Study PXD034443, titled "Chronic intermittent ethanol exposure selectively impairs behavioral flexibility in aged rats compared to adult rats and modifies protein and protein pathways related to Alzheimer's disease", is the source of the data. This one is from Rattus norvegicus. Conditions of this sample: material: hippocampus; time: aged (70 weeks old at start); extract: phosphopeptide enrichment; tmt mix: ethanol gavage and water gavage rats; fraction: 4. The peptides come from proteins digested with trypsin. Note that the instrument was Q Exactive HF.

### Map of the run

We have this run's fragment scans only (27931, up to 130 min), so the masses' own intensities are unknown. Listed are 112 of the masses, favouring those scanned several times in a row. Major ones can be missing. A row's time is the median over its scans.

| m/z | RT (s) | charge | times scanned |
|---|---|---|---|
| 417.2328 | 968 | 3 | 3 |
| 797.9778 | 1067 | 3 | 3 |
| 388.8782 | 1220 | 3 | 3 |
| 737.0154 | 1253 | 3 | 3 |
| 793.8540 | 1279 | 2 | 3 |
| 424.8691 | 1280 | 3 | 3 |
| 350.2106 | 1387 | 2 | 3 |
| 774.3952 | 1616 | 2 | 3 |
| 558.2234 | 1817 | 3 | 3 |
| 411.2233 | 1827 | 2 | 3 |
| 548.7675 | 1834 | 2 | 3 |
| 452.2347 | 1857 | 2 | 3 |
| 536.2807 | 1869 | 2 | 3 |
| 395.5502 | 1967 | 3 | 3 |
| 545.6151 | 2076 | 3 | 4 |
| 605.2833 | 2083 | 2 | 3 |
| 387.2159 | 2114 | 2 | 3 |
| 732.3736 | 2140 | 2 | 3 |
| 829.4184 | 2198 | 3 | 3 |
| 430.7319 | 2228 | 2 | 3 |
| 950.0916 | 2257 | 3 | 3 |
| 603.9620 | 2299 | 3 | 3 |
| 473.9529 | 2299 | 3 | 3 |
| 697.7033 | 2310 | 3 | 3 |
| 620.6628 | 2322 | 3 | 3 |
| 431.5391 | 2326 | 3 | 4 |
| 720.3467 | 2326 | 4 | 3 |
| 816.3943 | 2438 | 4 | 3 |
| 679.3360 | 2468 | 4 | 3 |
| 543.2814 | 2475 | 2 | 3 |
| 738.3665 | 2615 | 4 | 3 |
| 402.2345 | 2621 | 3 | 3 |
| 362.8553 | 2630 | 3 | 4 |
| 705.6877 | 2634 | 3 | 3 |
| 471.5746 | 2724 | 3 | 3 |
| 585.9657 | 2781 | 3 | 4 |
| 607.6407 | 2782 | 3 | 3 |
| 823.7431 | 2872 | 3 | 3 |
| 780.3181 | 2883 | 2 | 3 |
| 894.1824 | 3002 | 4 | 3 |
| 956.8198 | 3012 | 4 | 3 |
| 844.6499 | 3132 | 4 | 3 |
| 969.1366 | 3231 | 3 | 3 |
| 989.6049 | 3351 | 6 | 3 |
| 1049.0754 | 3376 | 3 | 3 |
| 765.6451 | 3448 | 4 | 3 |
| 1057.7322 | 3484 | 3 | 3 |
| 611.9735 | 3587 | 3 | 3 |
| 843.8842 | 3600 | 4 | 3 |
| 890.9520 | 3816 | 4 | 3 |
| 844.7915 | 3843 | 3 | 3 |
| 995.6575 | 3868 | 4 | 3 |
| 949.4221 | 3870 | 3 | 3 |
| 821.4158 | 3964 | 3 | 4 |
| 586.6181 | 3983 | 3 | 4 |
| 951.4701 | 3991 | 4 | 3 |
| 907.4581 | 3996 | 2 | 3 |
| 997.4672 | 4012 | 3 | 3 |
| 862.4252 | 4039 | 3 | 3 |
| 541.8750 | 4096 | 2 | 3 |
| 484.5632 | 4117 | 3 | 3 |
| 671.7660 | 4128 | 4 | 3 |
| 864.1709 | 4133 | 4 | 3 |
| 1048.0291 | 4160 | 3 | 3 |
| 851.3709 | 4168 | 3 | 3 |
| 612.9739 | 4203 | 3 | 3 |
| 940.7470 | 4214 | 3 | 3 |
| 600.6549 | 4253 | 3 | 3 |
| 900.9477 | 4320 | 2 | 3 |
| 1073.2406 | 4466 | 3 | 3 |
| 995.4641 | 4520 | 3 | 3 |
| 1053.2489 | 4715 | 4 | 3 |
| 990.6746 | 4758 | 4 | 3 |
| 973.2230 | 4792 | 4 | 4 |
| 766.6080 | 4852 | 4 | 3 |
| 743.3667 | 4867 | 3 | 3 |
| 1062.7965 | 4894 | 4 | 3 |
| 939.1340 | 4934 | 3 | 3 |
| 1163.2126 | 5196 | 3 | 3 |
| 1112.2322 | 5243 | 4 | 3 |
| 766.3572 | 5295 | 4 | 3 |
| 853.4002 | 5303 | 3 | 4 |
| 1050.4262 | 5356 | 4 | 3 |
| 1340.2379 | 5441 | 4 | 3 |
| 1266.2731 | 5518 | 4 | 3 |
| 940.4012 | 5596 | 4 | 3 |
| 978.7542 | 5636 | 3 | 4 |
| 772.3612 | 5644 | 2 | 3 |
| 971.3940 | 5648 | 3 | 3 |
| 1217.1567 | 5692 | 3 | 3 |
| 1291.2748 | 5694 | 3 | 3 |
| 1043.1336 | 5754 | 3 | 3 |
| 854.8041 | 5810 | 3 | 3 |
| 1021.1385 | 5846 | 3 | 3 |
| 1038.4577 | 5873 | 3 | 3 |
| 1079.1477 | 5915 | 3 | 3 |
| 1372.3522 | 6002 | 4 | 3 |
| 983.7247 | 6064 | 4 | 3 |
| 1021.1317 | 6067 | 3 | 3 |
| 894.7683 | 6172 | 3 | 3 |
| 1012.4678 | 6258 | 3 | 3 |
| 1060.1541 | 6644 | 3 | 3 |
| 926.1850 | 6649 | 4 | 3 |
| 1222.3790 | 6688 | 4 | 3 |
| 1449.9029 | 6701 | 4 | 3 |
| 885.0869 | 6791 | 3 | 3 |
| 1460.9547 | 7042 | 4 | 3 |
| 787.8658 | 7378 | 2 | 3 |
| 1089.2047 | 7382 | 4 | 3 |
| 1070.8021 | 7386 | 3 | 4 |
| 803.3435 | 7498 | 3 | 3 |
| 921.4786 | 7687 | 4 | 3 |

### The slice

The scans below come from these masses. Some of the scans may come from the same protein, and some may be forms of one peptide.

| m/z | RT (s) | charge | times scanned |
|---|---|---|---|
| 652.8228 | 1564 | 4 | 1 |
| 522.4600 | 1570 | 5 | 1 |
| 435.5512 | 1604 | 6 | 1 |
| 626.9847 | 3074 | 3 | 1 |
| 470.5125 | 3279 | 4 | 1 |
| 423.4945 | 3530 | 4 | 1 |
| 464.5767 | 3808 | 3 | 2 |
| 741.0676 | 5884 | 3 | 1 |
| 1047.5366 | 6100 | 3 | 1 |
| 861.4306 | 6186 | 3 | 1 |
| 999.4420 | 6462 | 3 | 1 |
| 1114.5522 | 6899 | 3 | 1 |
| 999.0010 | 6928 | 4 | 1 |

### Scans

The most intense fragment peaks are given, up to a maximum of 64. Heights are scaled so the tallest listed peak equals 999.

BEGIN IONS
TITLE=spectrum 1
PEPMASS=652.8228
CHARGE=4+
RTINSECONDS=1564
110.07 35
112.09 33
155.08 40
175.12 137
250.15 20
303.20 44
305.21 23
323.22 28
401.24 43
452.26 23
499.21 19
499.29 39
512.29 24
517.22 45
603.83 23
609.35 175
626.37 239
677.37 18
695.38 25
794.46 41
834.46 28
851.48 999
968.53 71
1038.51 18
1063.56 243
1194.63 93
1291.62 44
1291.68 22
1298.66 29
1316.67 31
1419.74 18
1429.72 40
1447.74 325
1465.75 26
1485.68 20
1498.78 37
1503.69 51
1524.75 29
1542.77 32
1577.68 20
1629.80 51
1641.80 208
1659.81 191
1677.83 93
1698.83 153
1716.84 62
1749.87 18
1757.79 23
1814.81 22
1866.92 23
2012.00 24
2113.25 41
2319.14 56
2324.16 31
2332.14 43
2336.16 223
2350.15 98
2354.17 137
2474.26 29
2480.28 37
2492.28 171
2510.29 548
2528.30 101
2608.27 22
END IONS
Assignment: (+304.21)-GHAGGQRPEPSS(+79.97)PDGPAPPTRR
Certainty: 80%
Other candidates: (+304.21)-GHAGGQRPEPS(+79.97)SPDGPAPPTRR [5%]
Too few site-determining ions to place the modification firmly.
Labelled peaks for the leading candidate:
- y1, 175.12
- y5, 626.37
- y7, 794.46
- y8, 851.48
- y10, 1063.56
- b2, 499.29
- b2²⁺, 250.15
- b7, 968.53
- b9, 1194.63
- b10, 1291.68
- b14, 1757.79
- b15, 1814.81
- y4-NH3, 512.29
- y8-NH3, 834.46
- y13-H3PO4, 1316.67
- y15-H3PO4, 1542.77
- y20-H3PO4, 2012.00
- b4-H2O, 609.35
- b12-H3PO4, 1447.74
- b14-H3PO4, 1659.81
- b15-H3PO4, 1716.84
- b21-H3PO4, 2336.16
- precursor, 2608.27
- internal GP, 155.08
- internal PPTR, 452.26
- imm(H), 110.07
- imm(R-NH3), 112.09
- cleaved tag, 305.21

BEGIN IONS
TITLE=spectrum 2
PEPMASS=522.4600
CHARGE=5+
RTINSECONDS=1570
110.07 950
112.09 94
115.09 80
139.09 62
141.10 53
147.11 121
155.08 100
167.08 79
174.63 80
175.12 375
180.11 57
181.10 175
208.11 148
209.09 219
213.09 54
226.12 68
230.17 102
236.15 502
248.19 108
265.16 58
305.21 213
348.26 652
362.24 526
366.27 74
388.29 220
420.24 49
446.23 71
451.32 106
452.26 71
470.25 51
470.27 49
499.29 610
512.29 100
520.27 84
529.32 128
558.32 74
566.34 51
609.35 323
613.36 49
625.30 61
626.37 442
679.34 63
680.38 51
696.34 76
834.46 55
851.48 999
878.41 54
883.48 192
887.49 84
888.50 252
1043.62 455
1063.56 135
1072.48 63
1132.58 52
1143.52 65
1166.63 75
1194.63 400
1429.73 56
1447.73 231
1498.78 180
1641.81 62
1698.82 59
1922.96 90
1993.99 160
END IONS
Assignment: (+304.21)-GHAGGQRPEPSS(+79.97)PDGPAPPTRR
Certainty: 80%
Other candidates: (+304.21)-GHAGGQRPEPS(+79.97)SPDGPAPPTRR [10%]
Too few site-determining ions to place the modification firmly.
Labelled peaks for the leading candidate:
- y1, 175.12
- y4, 529.32
- y4²⁺, 265.16
- y5, 626.37
- y8, 851.48
- y10, 1063.56
- b1, 362.24
- b2, 499.29
- b9, 1194.63
- y4-NH3, 512.29
- y6-NH3, 680.38
- y8-NH3, 834.46
- y11-H3PO4, 1132.58
- b4-H2O, 609.35
- b12-H3PO4, 1447.73
- a9, 1166.63
- internal GP, 155.08
- internal PD, 213.09
- internal GPA, 226.12
- internal PPTR, 452.26
- imm(H), 110.07
- imm(R-NH3), 112.09
- cleaved tag, 305.21

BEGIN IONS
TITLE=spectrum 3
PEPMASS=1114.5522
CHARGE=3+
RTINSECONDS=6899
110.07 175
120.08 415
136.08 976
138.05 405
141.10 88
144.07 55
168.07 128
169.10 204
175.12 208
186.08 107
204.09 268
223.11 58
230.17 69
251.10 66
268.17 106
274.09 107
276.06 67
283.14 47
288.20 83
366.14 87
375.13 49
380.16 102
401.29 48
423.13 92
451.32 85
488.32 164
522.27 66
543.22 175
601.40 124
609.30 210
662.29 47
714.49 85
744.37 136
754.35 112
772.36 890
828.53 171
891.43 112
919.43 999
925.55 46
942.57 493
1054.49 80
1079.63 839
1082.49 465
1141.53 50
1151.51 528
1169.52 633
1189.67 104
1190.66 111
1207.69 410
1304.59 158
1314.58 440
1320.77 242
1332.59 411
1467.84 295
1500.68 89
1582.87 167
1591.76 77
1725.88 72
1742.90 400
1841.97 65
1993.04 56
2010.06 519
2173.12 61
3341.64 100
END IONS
Assignment: (+304.21)-GC(+57.02)SYFYSYPAVC(+57.02)DFLQHNNLLSILR
Certainty: 99%
Labelled peaks:
- y1, 175.12
- y2, 288.20
- y3, 401.29
- y4, 488.32
- y5, 601.40
- y6, 714.49
- y7, 828.53
- y8, 942.57
- y9, 1079.63
- y10, 1207.69
- y11, 1320.77
- y12, 1467.84
- y13, 1582.87
- y14, 1742.90
- y15, 1841.97
- y17, 2010.06
- y18, 2173.12
- b2, 522.27
- b3, 609.30
- b4, 772.36
- b5, 919.43
- b6, 1082.49
- b7, 1169.52
- b8, 1332.59
- b10, 1500.68
- b19²⁺, 1314.58
- y8-NH3, 925.55
- y10-H2O, 1189.67
- y10-NH3, 1190.66
- y14-NH3, 1725.88
- y17-NH3, 1993.04
- b4-H2O, 754.35
- b7-H2O, 1151.51
- a4, 744.37
- a5, 891.43
- a6, 1054.49
- a7, 1141.53
- a8, 1304.59
- precursor, 3341.64
- internal PA-CO, 141.10
- internal PA, 169.10
- internal SY-CO, 223.11
- internal SY, 251.10
- internal PAV, 268.17
- internal C(+57.02)D, 276.06
- internal VC(+57.02)D, 375.13
- internal C(+57.02)DF, 423.13
- internal PAVC(+57.02)D, 543.22
- imm(H), 110.07
- imm(F), 120.08
- imm(Y), 136.08

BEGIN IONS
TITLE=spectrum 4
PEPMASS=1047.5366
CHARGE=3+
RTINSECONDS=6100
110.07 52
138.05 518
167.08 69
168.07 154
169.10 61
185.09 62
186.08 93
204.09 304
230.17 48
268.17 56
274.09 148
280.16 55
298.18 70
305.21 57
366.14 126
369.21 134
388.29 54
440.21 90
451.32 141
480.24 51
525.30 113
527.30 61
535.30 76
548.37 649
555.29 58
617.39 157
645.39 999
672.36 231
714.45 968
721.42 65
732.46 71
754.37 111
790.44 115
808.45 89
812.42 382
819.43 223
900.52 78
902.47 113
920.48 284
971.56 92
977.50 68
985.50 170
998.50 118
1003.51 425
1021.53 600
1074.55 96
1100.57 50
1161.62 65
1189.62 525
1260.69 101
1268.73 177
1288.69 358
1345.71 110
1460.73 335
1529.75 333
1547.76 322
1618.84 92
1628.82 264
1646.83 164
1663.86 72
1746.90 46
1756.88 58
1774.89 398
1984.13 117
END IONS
Assignment: (+304.21)-TEHFTTPAVGDSVQPSLAWPS(+79.97)PK(+304.21)
Certainty: 99%
Labelled peaks:
- y1, 451.32
- y2, 548.37
- y4, 812.42
- y5, 998.50
- b2, 535.30
- b3, 672.36
- b4, 819.43
- b5, 920.48
- b6, 1021.53
- b8, 1189.62
- b9, 1288.69
- b10, 1345.71
- b11, 1460.73
- b12, 1547.76
- b13, 1646.83
- b14, 1774.89
- y3-H3PO4, 617.39
- y4-H3PO4, 714.45
- y5-H3PO4, 900.52
- y6-H3PO4, 971.56
- y9-H3PO4, 1268.73
- b5-H2O, 902.47
- b6-H2O, 1003.51
- b7-H2O, 1100.57
- b12-H2O, 1529.75
- b13-H2O, 1628.82
- b14-H2O, 1756.88
- a8, 1161.62
- a9, 1260.69
- a13, 1618.84
- a14, 1746.90
- internal PS-H2O, 167.08
- internal PA, 169.10
- internal PS, 185.09
- internal PAV, 268.17
- internal PSL-H2O, 280.16
- internal PSL, 298.18
- internal TPAV, 369.21
- internal PAVGD, 440.21
- internal PSLAW, 555.29
- imm(H), 110.07
- cleaved tag, 305.21

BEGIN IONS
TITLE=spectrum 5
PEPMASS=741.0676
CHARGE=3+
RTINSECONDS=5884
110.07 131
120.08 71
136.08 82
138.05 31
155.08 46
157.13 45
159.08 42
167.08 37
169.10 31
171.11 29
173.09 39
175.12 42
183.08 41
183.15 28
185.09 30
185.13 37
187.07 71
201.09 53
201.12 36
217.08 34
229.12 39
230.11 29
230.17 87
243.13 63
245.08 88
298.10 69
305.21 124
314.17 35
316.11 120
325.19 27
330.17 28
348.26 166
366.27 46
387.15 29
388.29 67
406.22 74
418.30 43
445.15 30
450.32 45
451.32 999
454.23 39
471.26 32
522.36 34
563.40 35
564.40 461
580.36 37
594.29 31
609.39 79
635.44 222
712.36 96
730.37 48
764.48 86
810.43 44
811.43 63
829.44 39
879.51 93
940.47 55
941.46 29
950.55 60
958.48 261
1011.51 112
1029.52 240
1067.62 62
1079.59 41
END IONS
Assignment: QTLQSATVEAIEADEAIK(+304.21)
Certainty: 99%
Labelled peaks:
- y1, 451.32
- y2, 564.40
- y3, 635.44
- y4, 764.48
- y5, 879.51
- y6, 950.55
- y7, 1079.59
- b2, 230.11
- b4, 471.26
- b7, 730.37
- b8, 829.44
- b9, 958.48
- b10, 1029.52
- b3-H2O, 325.19
- b4-NH3, 454.23
- b7-H2O, 712.36
- b8-H2O, 811.43
- b9-H2O, 940.47
- b9-NH3, 941.46
- b10-H2O, 1011.51
- internal AT-H2O, 155.08
- internal AI-CO, 157.13
- internal SA, 159.08
- internal AT, 173.09
- internal EA-H2O, 183.08
- internal AI, 185.13
- internal AD, 187.07
- internal EA, 201.09
- internal TV, 201.12
- internal DE-CO, 217.08
- internal VE, 229.12
- internal IE, 243.13
- internal DE, 245.08
- internal EAD-H2O, 298.10
- internal EAI, 314.17
- internal EAD, 316.11
- internal TVE, 330.17
- internal ADEA, 387.15
- internal EADE, 445.15
- cleaved tag, 305.21

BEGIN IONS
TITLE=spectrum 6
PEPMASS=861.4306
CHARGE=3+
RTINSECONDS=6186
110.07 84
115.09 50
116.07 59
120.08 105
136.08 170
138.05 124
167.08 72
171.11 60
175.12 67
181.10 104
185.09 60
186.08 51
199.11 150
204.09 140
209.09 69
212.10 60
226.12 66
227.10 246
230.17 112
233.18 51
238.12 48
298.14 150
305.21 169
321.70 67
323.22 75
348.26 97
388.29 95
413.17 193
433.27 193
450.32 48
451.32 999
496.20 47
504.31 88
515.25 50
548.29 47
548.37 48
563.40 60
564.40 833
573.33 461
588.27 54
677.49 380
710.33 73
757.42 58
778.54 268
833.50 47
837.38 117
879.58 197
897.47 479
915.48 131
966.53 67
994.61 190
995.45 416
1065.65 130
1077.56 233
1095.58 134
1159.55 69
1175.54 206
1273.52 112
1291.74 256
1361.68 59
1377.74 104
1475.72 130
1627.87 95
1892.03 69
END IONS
Assignment: (+304.21)-QAS(+79.97)PSGTPT(+79.97)PEADTTLLK(+304.21)
Certainty: 60%
Other candidates: (+304.21)-QAS(+79.97)PSGT(+79.97)PTPEADTTLLK(+304.21) [35%]
Too few site-determining ions to place the modification firmly.
Labelled peaks for the leading candidate:
- y1, 451.32
- y2, 564.40
- y3, 677.49
- y4, 778.54
- y5, 879.58
- y6, 994.61
- y7, 1065.65
- y9, 1291.74
- b1, 433.27
- b2, 504.31
- b3-H3PO4, 573.33
- b5-H3PO4, 757.42
- b5-H2O, 837.38
- b7-H3PO4, 915.48
- b7-H2O, 995.45
- b9-H2O, 1273.52
- internal PS-H2O, 167.08
- internal TP-CO, 171.11
- internal TP-H2O, 181.10
- internal PS, 185.09
- internal TP, 199.11
- internal PE-H2O, 209.09
- internal PE, 227.10
- internal PEA, 298.14
- internal PEAD, 413.17
- cleaved tag, 305.21

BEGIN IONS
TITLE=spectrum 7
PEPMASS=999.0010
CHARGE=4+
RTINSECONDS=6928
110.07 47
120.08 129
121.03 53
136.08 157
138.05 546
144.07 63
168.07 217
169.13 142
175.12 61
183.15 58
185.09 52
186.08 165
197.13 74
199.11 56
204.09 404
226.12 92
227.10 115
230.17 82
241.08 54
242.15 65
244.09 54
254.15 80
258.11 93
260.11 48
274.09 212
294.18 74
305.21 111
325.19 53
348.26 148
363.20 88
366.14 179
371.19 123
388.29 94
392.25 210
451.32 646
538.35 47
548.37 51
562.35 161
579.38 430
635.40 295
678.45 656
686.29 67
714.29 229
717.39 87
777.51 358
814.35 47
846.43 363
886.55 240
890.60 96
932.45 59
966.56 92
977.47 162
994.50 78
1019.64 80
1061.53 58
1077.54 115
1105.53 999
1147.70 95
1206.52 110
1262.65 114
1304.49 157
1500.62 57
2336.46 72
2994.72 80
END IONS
Assignment: (+304.21)-SPPMEMQPPVS(+79.97)PQQSEC(+57.02)NPVGALQELVVQK(+304.21)
Certainty: 80%
Other candidates: (+304.21)-SPPMEMQPPVSPQQS(+79.97)EC(+57.02)NPVGALQELVVQK(+304.21) [10%]
Too few site-determining ions to place the modification firmly.
Labelled peaks for the leading candidate:
- y1, 451.32
- y2, 579.38
- y3, 678.45
- y4, 777.51
- y5, 890.60
- y6, 1019.64
- y7, 1147.70
- b1, 392.25
- b4, 717.39
- b5, 846.43
- b6, 977.47
- b7, 1105.53
- y2-NH3, 562.35
- a7, 1077.54
- precursor-H2O⁴⁺, 994.50
- internal PV-CO, 169.13
- internal PV, 197.13
- internal QP, 226.12
- internal LQ, 242.15
- internal PVG, 254.15
- internal QE, 258.11
- internal MQ, 260.11
- internal PPV, 294.18
- internal PVGA, 325.19
- internal LQE, 371.19
- internal PPVS(+79.97)PQ, 686.29
- internal PPMEMQ, 714.29
- cleaved tag, 305.21

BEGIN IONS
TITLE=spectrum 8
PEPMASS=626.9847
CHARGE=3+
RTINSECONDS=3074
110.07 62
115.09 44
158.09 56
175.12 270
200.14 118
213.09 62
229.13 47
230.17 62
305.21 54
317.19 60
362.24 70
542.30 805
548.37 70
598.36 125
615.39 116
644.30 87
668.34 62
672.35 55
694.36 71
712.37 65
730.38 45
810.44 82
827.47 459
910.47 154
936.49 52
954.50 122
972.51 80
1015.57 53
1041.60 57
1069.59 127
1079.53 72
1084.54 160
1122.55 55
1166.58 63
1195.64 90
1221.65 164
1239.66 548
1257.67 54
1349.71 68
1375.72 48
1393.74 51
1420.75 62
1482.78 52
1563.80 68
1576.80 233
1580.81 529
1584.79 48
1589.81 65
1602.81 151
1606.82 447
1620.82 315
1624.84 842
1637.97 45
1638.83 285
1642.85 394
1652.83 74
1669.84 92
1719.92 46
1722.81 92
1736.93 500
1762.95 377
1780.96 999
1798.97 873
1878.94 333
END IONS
Assignment: (+304.21)-GPRPDLETS(+79.97)PGAAAR
Certainty: 85%
Other candidates: (+304.21)-GPRPDLET(+79.97)SPGAAAR [10%]
Too few site-determining ions to place the modification firmly.
Labelled peaks for the leading candidate:
- y1, 175.12
- y3, 317.19
- y6, 542.30
- b1, 362.24
- b3, 615.39
- b5, 827.47
- b7, 1069.59
- y1-NH3, 158.09
- y2-NH3, 229.13
- y8-H3PO4, 712.37
- y10-H3PO4, 954.50
- y12-H3PO4, 1166.58
- b3-NH3, 598.36
- b5-NH3, 810.44
- b9-H3PO4, 1239.66
- b11-H3PO4, 1393.74
- a7, 1041.60
- precursor, 1878.94
- cleaved tag, 305.21

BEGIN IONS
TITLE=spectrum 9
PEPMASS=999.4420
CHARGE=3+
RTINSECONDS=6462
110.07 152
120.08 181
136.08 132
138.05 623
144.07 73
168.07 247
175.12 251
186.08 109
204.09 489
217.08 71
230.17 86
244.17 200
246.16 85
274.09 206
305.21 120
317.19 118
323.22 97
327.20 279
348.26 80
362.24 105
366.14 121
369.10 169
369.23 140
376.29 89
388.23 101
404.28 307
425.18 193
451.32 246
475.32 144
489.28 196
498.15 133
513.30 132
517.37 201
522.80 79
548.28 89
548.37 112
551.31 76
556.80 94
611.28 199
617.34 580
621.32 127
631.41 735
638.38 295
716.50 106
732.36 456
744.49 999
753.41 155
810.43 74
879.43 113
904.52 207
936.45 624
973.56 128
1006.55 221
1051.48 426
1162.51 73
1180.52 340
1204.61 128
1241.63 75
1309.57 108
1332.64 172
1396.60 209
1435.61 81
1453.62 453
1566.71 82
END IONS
Assignment: (+304.21)-VLNIC(+57.02)S(+79.97)DDELGSEEDGFDGATAAAR
Certainty: 99%
Labelled peaks:
- y1, 175.12
- y2, 246.16
- y3, 317.19
- y4, 388.23
- y5, 489.28
- y7, 617.34
- y8, 732.36
- y9, 879.43
- y10, 936.45
- y11, 1051.48
- y12, 1180.52
- y13, 1309.57
- y14, 1396.60
- y15, 1453.62
- y16, 1566.71
- b1, 404.28
- b2, 517.37
- b3, 631.41
- b4, 744.49
- b5, 904.52
- y12-H2O, 1162.51
- y15-H2O, 1435.61
- b9-H3PO4, 1332.64
- a1, 376.29
- a4, 716.50
- internal SE, 217.08
- imm(F), 120.08
- cleaved tag, 305.21

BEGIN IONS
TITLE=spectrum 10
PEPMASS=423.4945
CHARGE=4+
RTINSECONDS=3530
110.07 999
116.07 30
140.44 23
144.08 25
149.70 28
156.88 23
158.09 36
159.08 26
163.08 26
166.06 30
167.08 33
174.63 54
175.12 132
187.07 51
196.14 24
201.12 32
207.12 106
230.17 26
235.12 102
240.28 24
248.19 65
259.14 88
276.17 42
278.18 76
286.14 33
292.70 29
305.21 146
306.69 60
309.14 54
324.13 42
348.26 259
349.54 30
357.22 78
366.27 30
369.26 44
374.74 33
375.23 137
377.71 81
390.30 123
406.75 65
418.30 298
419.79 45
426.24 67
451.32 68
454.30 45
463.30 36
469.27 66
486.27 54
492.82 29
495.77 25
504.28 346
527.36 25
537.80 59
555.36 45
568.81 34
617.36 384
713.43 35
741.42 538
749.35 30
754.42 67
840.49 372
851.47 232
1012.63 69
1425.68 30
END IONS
Assignment: (+304.21)-LHGEVPHIEVTR
Certainty: 99%
Labelled peaks:
- y1, 175.12
- y2, 276.17
- y3, 375.23
- y4, 504.28
- y5, 617.36
- y6, 754.42
- y6²⁺, 377.71
- y7, 851.47
- y7²⁺, 426.24
- y10²⁺, 568.81
- b1, 418.30
- b2, 555.36
- b2²⁺, 278.18
- b3²⁺, 306.69
- b4, 741.42
- b5, 840.49
- b6²⁺, 469.27
- b7²⁺, 537.80
- y1-NH3, 158.09
- y2-NH3, 259.14
- y4-H2O, 486.27
- a1, 390.30
- a2, 527.36
- a4, 713.43
- internal GE-CO, 159.08
- internal GE, 187.07
- internal VT, 201.12
- internal PH-CO, 207.12
- internal PH, 235.12
- internal GEV, 286.14
- internal HGE, 324.13
- imm(H), 110.07
- cleaved tag, 305.21

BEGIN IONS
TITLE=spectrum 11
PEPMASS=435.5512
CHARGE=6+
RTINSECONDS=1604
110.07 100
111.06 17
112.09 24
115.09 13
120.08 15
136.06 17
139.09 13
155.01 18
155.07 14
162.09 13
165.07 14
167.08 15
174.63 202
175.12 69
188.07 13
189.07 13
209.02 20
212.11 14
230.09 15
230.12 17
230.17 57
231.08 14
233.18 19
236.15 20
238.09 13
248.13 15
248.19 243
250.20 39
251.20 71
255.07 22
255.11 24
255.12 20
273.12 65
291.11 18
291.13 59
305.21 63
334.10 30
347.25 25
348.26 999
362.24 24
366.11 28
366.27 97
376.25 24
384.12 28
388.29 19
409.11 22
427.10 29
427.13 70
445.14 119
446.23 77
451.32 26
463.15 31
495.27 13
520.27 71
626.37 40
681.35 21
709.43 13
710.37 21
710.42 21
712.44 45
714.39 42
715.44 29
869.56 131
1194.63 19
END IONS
Assignment: (+304.21)-GHAGGQRPEPSS(+79.97)PDGPAPPTRR
Certainty: 45%
Other candidates: (+304.21)-GHAGGQRPEPS(+79.97)SPDGPAPPTRR [15%]
Too few site-determining ions to place the modification firmly.
Labelled peaks for the leading candidate:
- y1, 175.12
- y5, 626.37
- b1, 362.24
- b9, 1194.63
- b11-NH3²⁺, 681.35
- imm(H), 110.07
- imm(R-NH3), 112.09
- cleaved tag, 305.21

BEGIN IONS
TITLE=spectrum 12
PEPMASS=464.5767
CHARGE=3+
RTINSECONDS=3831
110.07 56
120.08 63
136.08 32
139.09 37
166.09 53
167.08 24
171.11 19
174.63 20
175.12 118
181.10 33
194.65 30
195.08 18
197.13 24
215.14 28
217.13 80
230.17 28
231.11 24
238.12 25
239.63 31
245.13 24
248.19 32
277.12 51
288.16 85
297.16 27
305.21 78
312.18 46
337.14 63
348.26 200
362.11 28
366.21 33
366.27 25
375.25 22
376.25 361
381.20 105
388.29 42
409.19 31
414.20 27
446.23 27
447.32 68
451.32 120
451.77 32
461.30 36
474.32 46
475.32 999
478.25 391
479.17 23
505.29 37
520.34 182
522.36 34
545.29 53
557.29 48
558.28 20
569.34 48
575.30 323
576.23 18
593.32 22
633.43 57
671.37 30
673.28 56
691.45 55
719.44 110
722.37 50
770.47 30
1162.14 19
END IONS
Assignment: (+304.21)-AVPFPPS(+79.97)HR
Certainty: 99%
Labelled peaks:
- y1, 175.12
- y2, 312.18
- y3, 479.17
- y4, 576.23
- y5, 673.28
- y5²⁺, 337.14
- b1, 376.25
- b2, 475.32
- b4, 719.44
- y3-H3PO4, 381.20
- y4-H3PO4, 478.25
- y4-H3PO4²⁺, 239.63
- y5-H3PO4, 575.30
- y5-H3PO4²⁺, 288.16
- y6-H3PO4, 722.37
- a1, 348.26
- a2, 447.32
- a4, 691.45
- internal VP, 197.13
- internal PF-CO, 217.13
- internal PF, 245.13
- internal PPS(+79.97), 362.11
- imm(H), 110.07
- imm(F), 120.08
- cleaved tag, 305.21

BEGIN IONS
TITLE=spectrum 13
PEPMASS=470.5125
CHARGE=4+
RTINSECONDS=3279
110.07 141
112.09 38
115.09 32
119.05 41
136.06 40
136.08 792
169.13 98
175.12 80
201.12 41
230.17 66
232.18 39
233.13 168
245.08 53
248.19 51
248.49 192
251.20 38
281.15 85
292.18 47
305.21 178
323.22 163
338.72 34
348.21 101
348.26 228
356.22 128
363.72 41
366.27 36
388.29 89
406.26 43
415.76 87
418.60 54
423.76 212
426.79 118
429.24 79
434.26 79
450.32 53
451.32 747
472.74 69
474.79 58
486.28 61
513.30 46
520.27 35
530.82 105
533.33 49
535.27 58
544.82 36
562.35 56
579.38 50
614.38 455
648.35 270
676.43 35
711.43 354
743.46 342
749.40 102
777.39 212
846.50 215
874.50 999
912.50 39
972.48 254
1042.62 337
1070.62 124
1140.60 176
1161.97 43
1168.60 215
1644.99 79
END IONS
Assignment: (+304.21)-RRGS(+79.97)MPVPYK(+304.21)
Certainty: 99%
Labelled peaks:
- y1, 451.32
- y2, 614.38
- y3, 711.43
- y3²⁺, 356.22
- b4³⁺, 281.15
- b5, 972.48
- b6²⁺, 535.27
- b7, 1168.60
- b4-H3PO4, 743.46
- b5-H3PO4, 874.50
- b6-H3PO4²⁺, 486.28
- b7-H3PO4, 1070.62
- a7, 1140.60
- imm(R-NH3), 112.09
- imm(Y), 136.08
- cleaved tag, 305.21

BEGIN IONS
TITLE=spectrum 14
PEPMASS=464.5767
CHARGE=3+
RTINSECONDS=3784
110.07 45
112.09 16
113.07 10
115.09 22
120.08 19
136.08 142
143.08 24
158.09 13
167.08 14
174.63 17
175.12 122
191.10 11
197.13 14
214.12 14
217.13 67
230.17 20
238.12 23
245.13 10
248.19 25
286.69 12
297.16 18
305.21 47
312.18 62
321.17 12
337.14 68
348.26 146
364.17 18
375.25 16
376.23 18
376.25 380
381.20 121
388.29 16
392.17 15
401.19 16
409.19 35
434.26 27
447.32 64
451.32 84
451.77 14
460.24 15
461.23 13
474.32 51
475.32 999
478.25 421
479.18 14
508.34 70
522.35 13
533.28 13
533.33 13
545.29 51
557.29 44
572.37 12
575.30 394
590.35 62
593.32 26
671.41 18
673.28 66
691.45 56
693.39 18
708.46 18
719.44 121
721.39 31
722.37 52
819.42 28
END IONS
Same precursor as scan 12. Shared peaks include that scan's b1, b2, b4, y1, y2, y3, y5 and y5²⁺.
Assignment: (+304.21)-AVPFPPS(+79.97)HR
Certainty: 99%
Labelled peaks:
- y1, 175.12
- y2, 312.18
- y3, 479.18
- y5, 673.28
- y5²⁺, 337.14
- b1, 376.25
- b2, 475.32
- b3, 572.37
- b4, 719.44
- y1-NH3, 158.09
- y3-H3PO4, 381.20
- y3-H3PO4²⁺, 191.10
- y4-H3PO4, 478.25
- y5-H3PO4, 575.30
- y6-H3PO4, 722.37
- y7-H3PO4, 819.42
- a1, 348.26
- a2, 447.32
- a4, 691.45
- internal VP, 197.13
- internal PF-CO, 217.13
- internal PF, 245.13
- imm(H), 110.07
- imm(R-NH3), 112.09
- imm(F), 120.08
- cleaved tag, 305.21

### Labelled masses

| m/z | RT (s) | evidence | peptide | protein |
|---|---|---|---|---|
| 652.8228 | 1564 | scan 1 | (+304.21)-GHAGGQRPEPSS(+79.97)PDGPAPPTRR (site uncertain) | Rem2 |
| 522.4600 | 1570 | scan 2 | (+304.21)-GHAGGQRPEPSS(+79.97)PDGPAPPTRR (site uncertain) | Rem2 |
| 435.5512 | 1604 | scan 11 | (+304.21)-GHAGGQRPEPSS(+79.97)PDGPAPPTRR (only a guess) | Rem2, if the peptide is right |
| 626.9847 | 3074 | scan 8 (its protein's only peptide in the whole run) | (+304.21)-GPRPDLETS(+79.97)PGAAAR (site uncertain) | Carmil2 (rests on one peptide) |
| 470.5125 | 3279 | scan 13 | (+304.21)-RRGS(+79.97)MPVPYK(+304.21) | Rem2 |
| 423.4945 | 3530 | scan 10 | (+304.21)-LHGEVPHIEVTR | Relch |
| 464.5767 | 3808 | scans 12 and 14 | (+304.21)-AVPFPPS(+79.97)HR | Ppp3ca |
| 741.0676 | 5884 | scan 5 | QTLQSATVEAIEADEAIK(+304.21) | Ppp3ca |
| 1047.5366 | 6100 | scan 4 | (+304.21)-TEHFTTPAVGDSVQPSLAWPS(+79.97)PK(+304.21) | Relch |
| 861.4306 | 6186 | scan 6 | (+304.21)-QAS(+79.97)PSGTPT(+79.97)PEADTTLLK(+304.21) (site uncertain) | Rem2 |
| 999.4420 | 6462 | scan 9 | (+304.21)-VLNIC(+57.02)S(+79.97)DDELGSEEDGFDGATAAAR | Ppp3ca |
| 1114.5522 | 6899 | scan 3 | (+304.21)-GC(+57.02)SYFYSYPAVC(+57.02)DFLQHNNLLSILR | Ppp3ca |
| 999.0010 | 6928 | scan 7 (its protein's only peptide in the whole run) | (+304.21)-SPPMEMQPPVS(+79.97)PQQSEC(+57.02)NPVGALQELVVQK(+304.21) (site uncertain) | Tarbp2 (rests on one peptide) |

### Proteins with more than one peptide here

- Scans 1, 2, 6 and 13: 3 peptides of GTP-binding protein REM 2 (Rem2, Q9WTY2). These scans cover residues 25-42, 66-75 and 285-306 of its 341 residues. Scan 11 may belong here too.
- Scans 3, 5, 9, 12 and 14: 4 peptides of Protein phosphatase 3 catalytic subunit alpha (Ppp3ca, P63329). These scans cover residues 20-28, 255-279, 368-392 and 442-459 of its 521 residues.
- Scans 4 and 10: 2 peptides of RAB11-binding protein RELCH (Relch, A0A8I5ZRA1). These scans cover residues 392-414 and 785-796 of its 1226 residues.